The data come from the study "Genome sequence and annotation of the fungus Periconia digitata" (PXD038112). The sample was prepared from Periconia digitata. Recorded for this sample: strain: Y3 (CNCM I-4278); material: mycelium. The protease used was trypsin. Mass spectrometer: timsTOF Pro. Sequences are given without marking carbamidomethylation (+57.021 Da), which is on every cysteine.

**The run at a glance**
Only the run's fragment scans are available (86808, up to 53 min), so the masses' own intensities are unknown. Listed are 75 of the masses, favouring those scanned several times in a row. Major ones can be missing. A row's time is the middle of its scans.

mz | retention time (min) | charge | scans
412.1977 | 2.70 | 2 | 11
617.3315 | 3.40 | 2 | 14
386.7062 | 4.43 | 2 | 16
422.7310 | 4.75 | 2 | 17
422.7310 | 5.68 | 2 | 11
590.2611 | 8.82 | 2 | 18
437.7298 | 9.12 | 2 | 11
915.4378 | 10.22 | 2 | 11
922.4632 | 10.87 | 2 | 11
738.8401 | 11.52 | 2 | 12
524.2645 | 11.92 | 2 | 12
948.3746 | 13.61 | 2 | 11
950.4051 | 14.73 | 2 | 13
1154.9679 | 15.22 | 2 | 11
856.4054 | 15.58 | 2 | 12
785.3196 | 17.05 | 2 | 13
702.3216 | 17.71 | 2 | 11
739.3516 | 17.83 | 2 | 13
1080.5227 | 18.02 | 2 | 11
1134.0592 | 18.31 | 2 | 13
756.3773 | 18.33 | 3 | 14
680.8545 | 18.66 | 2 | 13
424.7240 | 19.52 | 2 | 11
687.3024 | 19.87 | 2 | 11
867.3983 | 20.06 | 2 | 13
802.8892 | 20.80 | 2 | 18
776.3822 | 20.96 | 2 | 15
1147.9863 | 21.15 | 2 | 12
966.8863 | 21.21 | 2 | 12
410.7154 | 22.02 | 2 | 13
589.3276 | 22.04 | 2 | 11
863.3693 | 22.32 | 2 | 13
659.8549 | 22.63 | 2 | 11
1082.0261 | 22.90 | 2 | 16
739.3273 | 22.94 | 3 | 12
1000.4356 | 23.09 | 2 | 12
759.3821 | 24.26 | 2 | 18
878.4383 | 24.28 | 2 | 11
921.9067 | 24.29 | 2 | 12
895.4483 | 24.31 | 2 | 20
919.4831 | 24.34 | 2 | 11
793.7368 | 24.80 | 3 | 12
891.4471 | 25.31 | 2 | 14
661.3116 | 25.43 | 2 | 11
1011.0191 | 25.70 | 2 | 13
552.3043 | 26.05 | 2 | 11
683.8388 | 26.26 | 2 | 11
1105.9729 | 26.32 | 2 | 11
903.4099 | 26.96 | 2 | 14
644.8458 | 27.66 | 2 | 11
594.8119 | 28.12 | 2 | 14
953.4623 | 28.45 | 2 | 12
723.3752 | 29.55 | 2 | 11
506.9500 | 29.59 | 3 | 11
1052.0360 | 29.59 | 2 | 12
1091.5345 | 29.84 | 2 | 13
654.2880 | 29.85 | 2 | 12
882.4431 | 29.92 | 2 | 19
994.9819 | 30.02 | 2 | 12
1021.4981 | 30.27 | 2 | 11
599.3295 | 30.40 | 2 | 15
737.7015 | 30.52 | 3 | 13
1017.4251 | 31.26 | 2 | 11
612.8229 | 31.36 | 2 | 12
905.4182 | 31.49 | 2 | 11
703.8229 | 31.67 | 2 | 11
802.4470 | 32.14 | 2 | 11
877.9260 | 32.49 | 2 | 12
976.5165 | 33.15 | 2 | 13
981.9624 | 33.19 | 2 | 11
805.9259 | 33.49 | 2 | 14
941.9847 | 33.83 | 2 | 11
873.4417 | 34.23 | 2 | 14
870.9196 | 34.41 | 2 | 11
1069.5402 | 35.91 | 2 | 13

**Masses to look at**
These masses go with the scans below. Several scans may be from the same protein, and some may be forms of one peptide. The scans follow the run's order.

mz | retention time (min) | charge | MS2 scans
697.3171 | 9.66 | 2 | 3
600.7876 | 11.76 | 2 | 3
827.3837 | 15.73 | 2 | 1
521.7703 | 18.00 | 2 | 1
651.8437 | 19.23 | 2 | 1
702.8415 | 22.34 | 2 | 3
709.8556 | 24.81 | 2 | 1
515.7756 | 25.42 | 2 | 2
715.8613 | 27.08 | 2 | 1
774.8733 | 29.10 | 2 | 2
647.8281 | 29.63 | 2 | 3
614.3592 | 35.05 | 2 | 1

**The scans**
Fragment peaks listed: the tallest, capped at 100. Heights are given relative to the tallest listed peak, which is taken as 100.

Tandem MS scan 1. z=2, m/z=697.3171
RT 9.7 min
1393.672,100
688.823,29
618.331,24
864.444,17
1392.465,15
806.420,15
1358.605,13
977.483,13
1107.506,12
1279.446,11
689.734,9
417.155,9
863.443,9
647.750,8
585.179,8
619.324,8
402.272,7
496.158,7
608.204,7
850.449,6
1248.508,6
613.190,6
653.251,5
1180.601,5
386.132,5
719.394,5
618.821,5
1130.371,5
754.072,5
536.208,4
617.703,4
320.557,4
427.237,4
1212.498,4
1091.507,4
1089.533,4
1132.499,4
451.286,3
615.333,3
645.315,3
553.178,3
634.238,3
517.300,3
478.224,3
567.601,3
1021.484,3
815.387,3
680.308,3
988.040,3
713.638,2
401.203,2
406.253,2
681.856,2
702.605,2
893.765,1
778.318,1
Candidate: GTEENGSTTDGVVK
Confidence: strong, 90%
Protein: Uncharacterized protein (PDIGIT_LOCUS8967, A0A9W4UID6)
Explained peaks: 402.272 [y4]; 417.155 [b4]; 517.300 [y5]; 688.823 [prec-NH3^2]; 719.394 [y7]; 806.420 [y8]; 863.443 [y9]; 977.483 [y10]

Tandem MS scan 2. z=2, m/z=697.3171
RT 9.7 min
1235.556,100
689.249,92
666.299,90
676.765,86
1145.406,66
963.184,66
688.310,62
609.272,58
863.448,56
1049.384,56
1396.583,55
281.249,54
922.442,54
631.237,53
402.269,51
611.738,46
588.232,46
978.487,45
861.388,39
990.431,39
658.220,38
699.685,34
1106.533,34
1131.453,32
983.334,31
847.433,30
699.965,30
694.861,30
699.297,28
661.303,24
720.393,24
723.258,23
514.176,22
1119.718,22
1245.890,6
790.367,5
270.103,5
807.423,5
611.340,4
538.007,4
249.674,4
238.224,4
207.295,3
Candidate: GTEENGSTTDGVVK
Confidence: strong, 90%
Protein: Uncharacterized protein (PDIGIT_LOCUS8967, A0A9W4UID6)
Explained peaks: 402.269 [y4]; 514.176 [b5-NH3]; 588.232 [b6]; 658.220 [b7-NH3]; 688.310 [prec-H2O^2]; 863.448 [y9]; 1049.384 [b11]; 1106.533 [y11]; 1131.453 [b12-NH3]; 1235.556 [y12]

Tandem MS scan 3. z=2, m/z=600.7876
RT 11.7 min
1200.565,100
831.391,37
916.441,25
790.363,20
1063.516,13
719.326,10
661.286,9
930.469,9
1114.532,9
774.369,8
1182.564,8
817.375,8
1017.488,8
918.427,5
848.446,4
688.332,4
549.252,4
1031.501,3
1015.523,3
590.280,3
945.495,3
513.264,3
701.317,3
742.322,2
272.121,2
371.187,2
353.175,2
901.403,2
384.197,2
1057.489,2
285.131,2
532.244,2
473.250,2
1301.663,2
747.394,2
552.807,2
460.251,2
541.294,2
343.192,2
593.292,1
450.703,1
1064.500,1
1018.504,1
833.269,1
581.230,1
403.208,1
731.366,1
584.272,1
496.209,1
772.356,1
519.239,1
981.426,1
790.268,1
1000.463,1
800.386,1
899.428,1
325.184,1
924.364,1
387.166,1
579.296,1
Candidate: HFVEGGDLGNR
Confidence: very strong, 99%
Protein: 60S ribosomal protein L7 (PDIGIT_LOCUS13678, A0A9W4UTL5)
Explained peaks: 285.131 [b2]; 384.197 [b3]; 688.332 [y7]; 742.322 [b7]; 817.375 [y8]; 899.428 [y9-NH3]; 916.441 [y9]; 1063.516 [y10]; 1200.565 [prec]
Further peaks fit a co-eluting peptide: SPSVGIEENNR, 2+, precursor 601.29. Ions: 272.121 [b3]; 371.187 [b4]; 532.244 [y4]; 541.294 [b6]; 661.286 [y5]; 774.369 [y6]; 831.391 [y7]; 1017.488 [y9]

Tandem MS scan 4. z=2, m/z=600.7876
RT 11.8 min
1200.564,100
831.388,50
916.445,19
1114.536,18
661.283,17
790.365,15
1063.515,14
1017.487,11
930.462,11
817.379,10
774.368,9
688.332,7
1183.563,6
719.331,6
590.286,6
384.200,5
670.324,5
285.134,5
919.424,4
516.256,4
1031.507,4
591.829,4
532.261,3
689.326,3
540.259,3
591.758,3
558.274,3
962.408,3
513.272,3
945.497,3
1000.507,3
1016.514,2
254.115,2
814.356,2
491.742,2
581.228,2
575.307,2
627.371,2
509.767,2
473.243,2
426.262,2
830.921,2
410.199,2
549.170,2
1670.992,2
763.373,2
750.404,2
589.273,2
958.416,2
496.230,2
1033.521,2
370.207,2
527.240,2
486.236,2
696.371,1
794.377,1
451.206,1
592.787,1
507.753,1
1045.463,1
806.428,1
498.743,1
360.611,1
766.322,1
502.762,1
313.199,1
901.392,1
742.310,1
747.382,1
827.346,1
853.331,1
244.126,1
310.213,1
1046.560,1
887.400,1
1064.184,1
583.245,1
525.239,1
Same precursor as scan 3 and at about the same time. Shared peaks include scan 3's b2, b3, b7, y7, y8, y9 and y10.
Candidate: HFVEGGDLGNR
Confidence: very strong, 99%
Protein: 60S ribosomal protein L7 (PDIGIT_LOCUS13678, A0A9W4UTL5)
Explained peaks: 285.134 [b2]; 384.200 [b3]; 532.261 [y10^2]; 670.324 [y7-H2O]; 688.332 [y7]; 742.310 [b7]; 817.379 [y8]; 916.445 [y9]; 1063.515 [y10]
Further peaks fit a co-eluting peptide: SPSVGIEENNR, 2+, precursor 601.29. Ions: 774.368 [y6]; 831.388 [y7]; 930.462 [y8]; 1017.487 [y9]

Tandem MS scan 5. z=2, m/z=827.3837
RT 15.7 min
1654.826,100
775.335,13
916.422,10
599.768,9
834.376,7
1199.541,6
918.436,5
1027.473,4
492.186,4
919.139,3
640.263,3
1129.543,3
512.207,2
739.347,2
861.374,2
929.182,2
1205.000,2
Candidate: not identified

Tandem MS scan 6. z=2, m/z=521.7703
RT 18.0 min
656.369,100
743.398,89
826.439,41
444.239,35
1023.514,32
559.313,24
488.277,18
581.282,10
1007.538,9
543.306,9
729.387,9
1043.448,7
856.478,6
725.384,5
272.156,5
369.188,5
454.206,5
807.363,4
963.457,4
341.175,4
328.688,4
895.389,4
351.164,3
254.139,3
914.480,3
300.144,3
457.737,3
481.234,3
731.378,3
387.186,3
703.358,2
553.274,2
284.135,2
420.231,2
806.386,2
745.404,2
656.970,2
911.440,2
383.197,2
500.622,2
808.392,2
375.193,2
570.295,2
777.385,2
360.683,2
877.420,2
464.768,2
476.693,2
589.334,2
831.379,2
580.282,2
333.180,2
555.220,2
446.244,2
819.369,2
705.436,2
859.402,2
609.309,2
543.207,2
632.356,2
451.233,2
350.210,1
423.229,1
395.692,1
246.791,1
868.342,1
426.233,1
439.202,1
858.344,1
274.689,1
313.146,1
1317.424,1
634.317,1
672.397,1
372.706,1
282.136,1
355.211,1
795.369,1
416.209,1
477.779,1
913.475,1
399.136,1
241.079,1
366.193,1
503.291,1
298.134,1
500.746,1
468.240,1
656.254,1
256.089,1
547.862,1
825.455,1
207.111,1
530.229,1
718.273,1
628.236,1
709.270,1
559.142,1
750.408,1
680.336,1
Candidate: EGISPALEAR
Confidence: very strong, 99%
Protein: Uncharacterized protein (PDIGIT_LOCUS8967, A0A9W4UID6)
Explained peaks: 272.156 [a3]; 328.688 [y6^2]; 375.193 [y3]; 387.186 [b4]; 420.231 [y8-NH3^2]; 488.277 [y4]; 559.313 [y5]; 656.369 [y6]; 725.384 [y7-H2O]; 743.398 [y7]; 856.478 [y8]

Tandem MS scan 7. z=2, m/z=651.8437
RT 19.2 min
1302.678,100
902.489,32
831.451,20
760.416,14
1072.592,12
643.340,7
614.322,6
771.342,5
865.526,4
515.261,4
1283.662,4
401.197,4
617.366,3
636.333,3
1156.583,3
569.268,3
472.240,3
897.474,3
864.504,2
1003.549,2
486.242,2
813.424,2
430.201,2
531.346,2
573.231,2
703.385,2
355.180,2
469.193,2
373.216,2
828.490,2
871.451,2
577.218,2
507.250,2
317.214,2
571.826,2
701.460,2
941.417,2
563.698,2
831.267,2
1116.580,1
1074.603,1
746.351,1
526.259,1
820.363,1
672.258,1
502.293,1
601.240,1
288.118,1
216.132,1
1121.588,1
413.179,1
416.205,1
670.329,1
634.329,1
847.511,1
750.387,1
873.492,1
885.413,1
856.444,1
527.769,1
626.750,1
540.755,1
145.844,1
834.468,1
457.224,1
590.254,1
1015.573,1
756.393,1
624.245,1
Candidate: TEGLAAGSGELVAK
Confidence: very strong, 99%
Protein: TPR-like protein (PDIGIT_LOCUS7133, A0A9W4UEX4)
Explained peaks: 288.118 [b3]; 317.214 [y3]; 401.197 [b4]; 472.240 [b5]; 643.340 [prec-NH3^2]; 703.385 [y7]; 760.416 [y8]; 831.451 [y9]; 902.489 [y10]; 1015.573 [y11]; 1072.592 [y12]; 1156.583 [b13]; 1302.678 [prec]

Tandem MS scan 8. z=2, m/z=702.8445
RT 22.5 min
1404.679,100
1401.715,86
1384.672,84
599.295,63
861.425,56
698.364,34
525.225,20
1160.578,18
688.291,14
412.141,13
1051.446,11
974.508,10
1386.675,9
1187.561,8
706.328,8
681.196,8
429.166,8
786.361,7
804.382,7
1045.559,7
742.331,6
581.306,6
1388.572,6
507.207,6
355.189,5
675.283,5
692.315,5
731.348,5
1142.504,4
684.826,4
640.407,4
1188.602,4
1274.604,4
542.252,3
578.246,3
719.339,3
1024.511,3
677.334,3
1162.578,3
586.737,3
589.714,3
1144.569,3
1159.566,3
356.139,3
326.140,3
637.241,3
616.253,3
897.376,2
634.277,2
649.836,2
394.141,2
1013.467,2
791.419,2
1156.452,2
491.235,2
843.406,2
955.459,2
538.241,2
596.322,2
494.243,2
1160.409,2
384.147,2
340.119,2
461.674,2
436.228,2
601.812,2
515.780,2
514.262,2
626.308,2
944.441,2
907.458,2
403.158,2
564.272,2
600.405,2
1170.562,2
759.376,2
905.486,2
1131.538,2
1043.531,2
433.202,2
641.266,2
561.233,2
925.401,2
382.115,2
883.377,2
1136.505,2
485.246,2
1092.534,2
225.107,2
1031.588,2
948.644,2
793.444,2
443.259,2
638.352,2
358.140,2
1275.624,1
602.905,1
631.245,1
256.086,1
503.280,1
Candidate: QNDALYVPEEPK at M+2
Confidence: very strong, 99%
Protein: 60S ribosomal protein L7 (PDIGIT_LOCUS13678, A0A9W4UTL5)
Explained peaks: 340.119 [b3-H2O]; 355.189 [y3-H2O]; 356.139 [PEE internal]; 412.141 [b4-NH3]; 429.166 [b4]; 514.262 [y9-H2O^2]; 525.225 [b5-NH3]; 542.252 [b5]; 599.295 [y5]; 688.291 [b6-NH3]; 698.364 [y6]; 786.361 [b7-H2O]; 804.382 [b7]; 843.406 [y7-H2O]; 861.425 [y7]; 974.508 [y8]; 1045.559 [y9]; 1142.504 [b10-NH3]; 1160.578 [y10]; 1274.604 [y11]

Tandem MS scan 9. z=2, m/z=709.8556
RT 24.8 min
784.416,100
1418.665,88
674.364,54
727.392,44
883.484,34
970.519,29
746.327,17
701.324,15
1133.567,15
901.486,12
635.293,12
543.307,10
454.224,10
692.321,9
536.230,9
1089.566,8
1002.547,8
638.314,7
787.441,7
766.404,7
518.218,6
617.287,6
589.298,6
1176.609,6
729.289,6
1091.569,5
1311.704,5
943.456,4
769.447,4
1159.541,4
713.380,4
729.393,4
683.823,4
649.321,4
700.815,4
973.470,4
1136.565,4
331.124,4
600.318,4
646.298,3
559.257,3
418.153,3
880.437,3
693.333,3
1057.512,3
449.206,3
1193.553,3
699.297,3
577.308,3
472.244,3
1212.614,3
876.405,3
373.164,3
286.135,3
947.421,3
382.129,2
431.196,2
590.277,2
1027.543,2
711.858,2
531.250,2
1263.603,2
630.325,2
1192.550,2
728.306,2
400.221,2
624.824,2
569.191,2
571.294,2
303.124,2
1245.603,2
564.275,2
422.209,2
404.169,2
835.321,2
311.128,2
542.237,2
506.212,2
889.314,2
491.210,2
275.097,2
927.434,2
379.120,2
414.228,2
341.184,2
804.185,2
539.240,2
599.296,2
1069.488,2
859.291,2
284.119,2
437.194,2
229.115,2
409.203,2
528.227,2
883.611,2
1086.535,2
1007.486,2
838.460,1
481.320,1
Candidate: GVEYSVGPSPADLK
Confidence: very strong, 99%
Protein: Uncharacterized protein (PDIGIT_LOCUS10986, A0A9W4ULG9)
Explained peaks: 229.115 [VE internal]; 286.135 [b3]; 431.196 [b4-H2O]; 449.206 [b4]; 518.218 [b5-H2O]; 536.230 [b5]; 543.307 [y5]; 617.287 [b6-H2O]; 635.293 [b6]; 692.321 [b7]; 727.392 [y7]; 766.404 [y8-H2O]; 784.416 [y8]; 876.405 [b9]; 883.484 [y9]; 970.519 [y10]; 973.470 [b10]; 1133.567 [y11]; 1159.541 [b12]; 1245.603 [y12-NH3]

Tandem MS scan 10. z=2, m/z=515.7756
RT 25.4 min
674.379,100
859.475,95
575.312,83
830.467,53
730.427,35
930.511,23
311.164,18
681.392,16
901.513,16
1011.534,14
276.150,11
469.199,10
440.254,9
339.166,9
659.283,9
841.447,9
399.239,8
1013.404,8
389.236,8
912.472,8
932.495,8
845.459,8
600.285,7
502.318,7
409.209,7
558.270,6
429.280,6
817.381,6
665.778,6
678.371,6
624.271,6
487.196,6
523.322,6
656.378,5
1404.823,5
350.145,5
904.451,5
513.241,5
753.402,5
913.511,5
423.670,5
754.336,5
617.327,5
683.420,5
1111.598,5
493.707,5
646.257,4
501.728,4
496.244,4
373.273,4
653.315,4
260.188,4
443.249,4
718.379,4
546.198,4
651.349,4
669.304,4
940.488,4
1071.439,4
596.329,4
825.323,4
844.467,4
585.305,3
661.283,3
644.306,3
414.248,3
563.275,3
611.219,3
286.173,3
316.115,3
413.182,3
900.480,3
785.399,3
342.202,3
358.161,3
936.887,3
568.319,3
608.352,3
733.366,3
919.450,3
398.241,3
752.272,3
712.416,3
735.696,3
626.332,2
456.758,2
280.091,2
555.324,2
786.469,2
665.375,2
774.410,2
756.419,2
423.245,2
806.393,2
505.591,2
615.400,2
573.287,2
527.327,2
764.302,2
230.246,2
Candidate: EAGVVWIEK
Confidence: very strong, 99%
Protein: Uncharacterized protein (PDIGIT_LOCUS8967, A0A9W4UID6)
Explained peaks: 276.150 [y2]; 339.166 [b4-H2O]; 389.236 [y3]; 575.312 [y4]; 674.379 [y5]; 756.419 [y6-NH3]; 830.467 [y7]; 901.513 [y8]

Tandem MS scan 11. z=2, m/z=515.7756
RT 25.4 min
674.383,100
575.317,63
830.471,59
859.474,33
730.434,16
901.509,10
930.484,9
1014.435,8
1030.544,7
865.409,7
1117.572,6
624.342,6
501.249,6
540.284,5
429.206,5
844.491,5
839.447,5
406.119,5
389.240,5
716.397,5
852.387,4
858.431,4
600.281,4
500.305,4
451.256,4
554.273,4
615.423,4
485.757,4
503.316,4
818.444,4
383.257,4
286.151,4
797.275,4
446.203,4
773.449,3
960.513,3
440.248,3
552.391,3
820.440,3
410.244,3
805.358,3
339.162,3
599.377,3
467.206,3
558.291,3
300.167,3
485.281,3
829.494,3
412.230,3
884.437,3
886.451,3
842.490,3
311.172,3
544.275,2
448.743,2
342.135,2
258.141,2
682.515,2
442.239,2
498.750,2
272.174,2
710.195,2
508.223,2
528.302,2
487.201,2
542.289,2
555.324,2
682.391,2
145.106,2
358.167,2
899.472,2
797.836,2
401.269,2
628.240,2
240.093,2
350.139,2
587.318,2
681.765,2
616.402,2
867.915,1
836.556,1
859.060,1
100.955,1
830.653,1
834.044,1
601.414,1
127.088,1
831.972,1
Same precursor as scan 10 and at about the same time. Shared peaks include scan 10's y3, y4, y5, y7 and y8.
Candidate: EAGVVWIEK
Confidence: very strong, 99%
Protein: Uncharacterized protein (PDIGIT_LOCUS8967, A0A9W4UID6)
Explained peaks: 240.093 [b3-H2O]; 258.141 [y2-H2O]; 272.174 [WI-CO internal]; 286.151 [VW internal]; 300.167 [WI internal]; 339.162 [b4-H2O]; 389.240 [y3]; 442.239 [GVVW internal]; 451.256 [y8^2]; 558.291 [y4-NH3]; 575.317 [y4]; 674.383 [y5]; 773.449 [y6]; 830.471 [y7]; 884.437 [b8]; 901.509 [y8]; 1030.544 [prec]

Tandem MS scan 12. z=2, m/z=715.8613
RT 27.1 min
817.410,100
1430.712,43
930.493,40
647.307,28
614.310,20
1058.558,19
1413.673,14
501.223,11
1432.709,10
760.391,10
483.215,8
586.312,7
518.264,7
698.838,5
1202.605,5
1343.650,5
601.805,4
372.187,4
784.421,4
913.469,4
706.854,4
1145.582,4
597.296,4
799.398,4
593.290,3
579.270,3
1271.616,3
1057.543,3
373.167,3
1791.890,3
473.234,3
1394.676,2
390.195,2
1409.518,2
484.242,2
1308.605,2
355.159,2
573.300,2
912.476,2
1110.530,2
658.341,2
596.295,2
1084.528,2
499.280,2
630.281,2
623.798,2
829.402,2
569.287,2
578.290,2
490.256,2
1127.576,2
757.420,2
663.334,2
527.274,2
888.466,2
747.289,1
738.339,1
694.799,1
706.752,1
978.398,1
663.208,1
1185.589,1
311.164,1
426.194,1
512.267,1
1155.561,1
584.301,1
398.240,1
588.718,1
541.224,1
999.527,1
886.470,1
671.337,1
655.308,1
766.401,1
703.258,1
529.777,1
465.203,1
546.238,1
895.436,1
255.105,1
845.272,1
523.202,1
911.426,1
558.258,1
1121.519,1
Candidate: DLGSQIGLENGATR
Confidence: very strong, 99%
Protein: Uncharacterized protein (PDIGIT_LOCUS8967, A0A9W4UID6)
Explained peaks: 355.159 [b4-H2O]; 372.187 [y7-NH3^2]; 373.167 [b4]; 473.234 [a5]; 483.215 [b5-H2O]; 501.223 [b5]; 518.264 [y5]; 529.777 [y10^2]; 573.300 [y11^2]; 586.312 [a6]; 593.290 [y12-NH3^2]; 596.295 [b6-H2O]; 597.296 [b6-NH3]; 601.805 [y12^2]; 614.310 [b6]; 630.281 [y6-NH3]; 647.307 [y6]; 658.341 [y13^2]; 671.337 [b7]; 706.854 [prec-H2O^2]; 760.391 [y7]; 766.401 [b8-H2O]; 784.421 [b8]; 799.398 [y8-H2O]; 817.410 [y8]; 895.436 [b9-H2O]; 912.476 [y9-H2O]; 913.469 [b9]; 930.493 [y9]; 1058.558 [y10]; 1084.528 [b11]; 1127.576 [y11-H2O]; 1145.582 [y11]; 1155.561 [b12]; 1185.589 [y12-NH3]; 1202.605 [y12]; 1430.712 [prec]

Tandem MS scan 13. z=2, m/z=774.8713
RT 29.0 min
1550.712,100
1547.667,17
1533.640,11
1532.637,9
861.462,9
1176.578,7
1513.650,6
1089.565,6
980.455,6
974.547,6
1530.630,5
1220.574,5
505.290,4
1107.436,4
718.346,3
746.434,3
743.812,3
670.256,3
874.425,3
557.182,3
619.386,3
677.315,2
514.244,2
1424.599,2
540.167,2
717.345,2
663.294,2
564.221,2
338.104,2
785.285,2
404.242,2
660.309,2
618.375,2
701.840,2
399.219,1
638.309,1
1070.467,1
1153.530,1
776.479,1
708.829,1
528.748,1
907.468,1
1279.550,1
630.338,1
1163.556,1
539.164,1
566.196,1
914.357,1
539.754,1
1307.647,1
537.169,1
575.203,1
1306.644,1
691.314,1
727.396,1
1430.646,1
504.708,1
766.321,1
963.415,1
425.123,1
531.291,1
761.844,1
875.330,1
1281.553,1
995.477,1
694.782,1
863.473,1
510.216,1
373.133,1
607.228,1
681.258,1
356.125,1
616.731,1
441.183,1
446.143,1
Candidate: ENESDIDQLTSGLK
Confidence: strong, 90%
Protein: Histone deacetylase domain-containing protein (PDIGIT_LOCUS10629, A0A9W4UMS4)
Explained peaks: 373.133 [b3]; 404.242 [y4]; 505.290 [y5]; 557.182 [b5-H2O]; 618.375 [y6]; 670.256 [b6-H2O]; 701.840 [y13-NH3^2]; 746.434 [y7]; 785.285 [b7-H2O]; 861.462 [y8]; 974.547 [y9]; 1089.565 [y10]

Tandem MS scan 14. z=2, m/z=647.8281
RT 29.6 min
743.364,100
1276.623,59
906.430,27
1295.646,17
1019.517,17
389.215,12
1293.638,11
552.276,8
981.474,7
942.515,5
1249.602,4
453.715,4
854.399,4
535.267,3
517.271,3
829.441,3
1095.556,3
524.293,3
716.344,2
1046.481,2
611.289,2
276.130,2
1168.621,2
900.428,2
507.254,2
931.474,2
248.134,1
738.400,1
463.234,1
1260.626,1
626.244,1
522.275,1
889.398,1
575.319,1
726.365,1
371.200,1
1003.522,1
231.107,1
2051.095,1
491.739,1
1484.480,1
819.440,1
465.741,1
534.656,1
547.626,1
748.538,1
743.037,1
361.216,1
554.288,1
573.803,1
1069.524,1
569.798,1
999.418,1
Candidate: QFLYPEGLDGR
Confidence: strong, 90%
Protein: Uncharacterized protein (PDIGIT_LOCUS10986, A0A9W4ULG9)
Explained peaks: 248.134 [a2]; 276.130 [b2]; 361.216 [a3]; 371.200 [b3-H2O]; 389.215 [b3]; 453.715 [y8^2]; 517.271 [y5]; 552.276 [b4]; 743.364 [y7]; 889.398 [y8-NH3]; 906.430 [y8]; 1019.517 [y9]; 1046.481 [b9-NH3]

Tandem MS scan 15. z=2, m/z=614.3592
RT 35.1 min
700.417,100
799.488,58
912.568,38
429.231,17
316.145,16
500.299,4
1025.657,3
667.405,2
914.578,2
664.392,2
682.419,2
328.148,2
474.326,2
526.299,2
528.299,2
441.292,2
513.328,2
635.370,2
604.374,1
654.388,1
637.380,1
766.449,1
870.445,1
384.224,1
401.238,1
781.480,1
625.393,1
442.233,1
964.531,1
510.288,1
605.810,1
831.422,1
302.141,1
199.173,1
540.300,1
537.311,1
Candidate: SDILVPETLLK
Confidence: very strong, 99%
Protein: 60S ribosomal protein L7 (PDIGIT_LOCUS13678, A0A9W4UTL5)
Explained peaks: 316.145 [b3]; 328.148 [PET internal]; 401.238 [a4]; 429.231 [b4]; 474.326 [y4]; 510.288 [b5-H2O]; 513.328 [y9^2]; 528.299 [b5]; 682.419 [y6-H2O]; 700.417 [y6]; 781.480 [y7-H2O]; 799.488 [y7]; 912.568 [y8]; 1025.657 [y9]

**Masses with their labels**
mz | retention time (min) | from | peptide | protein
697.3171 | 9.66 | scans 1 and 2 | GTEENGSTTDGVVK | Uncharacterized protein (A0A9W4UID6)
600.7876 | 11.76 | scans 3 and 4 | HFVEGGDLGNR | 60S ribosomal protein L7 (A0A9W4UTL5)
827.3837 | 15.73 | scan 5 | unassigned | -
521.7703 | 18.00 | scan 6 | EGISPALEAR | Uncharacterized protein (A0A9W4UID6)
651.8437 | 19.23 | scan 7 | TEGLAAGSGELVAK | TPR-like protein (A0A9W4UEX4)
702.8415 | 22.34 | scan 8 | QNDALYVPEEPK at M+2 | 60S ribosomal protein L7 (A0A9W4UTL5)
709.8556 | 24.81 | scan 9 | GVEYSVGPSPADLK | Uncharacterized protein (A0A9W4ULG9)
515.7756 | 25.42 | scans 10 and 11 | EAGVVWIEK | Uncharacterized protein (A0A9W4UID6)
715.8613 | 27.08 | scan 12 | DLGSQIGLENGATR | Uncharacterized protein (A0A9W4UID6)
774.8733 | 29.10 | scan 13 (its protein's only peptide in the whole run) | ENESDIDQLTSGLK | Histone deacetylase domain-containing protein (A0A9W4UMS4) (rests on one peptide)
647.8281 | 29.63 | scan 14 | QFLYPEGLDGR | Uncharacterized protein (A0A9W4ULG9)
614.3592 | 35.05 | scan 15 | SDILVPETLLK | 60S ribosomal protein L7 (A0A9W4UTL5)

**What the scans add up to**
- Scans 1, 2, 6, 10, 11 and 12: 4 peptides of Uncharacterized protein (PDIGIT_LOCUS8967, A0A9W4UID6). These scans cover residues 177-186, 197-210, 218-231 and 367-375 of its 418 residues.
- Scans 3, 4, 8 and 15: 3 peptides of 60S ribosomal protein L7 (PDIGIT_LOCUS13678, A0A9W4UTL5). These scans cover residues 45-55, 112-123 and 262-272 of its 284 residues.
- Scans 9 and 14: 2 peptides of Uncharacterized protein (PDIGIT_LOCUS10986, A0A9W4ULG9). These scans cover residues 373-386 and 728-738 of its 795 residues.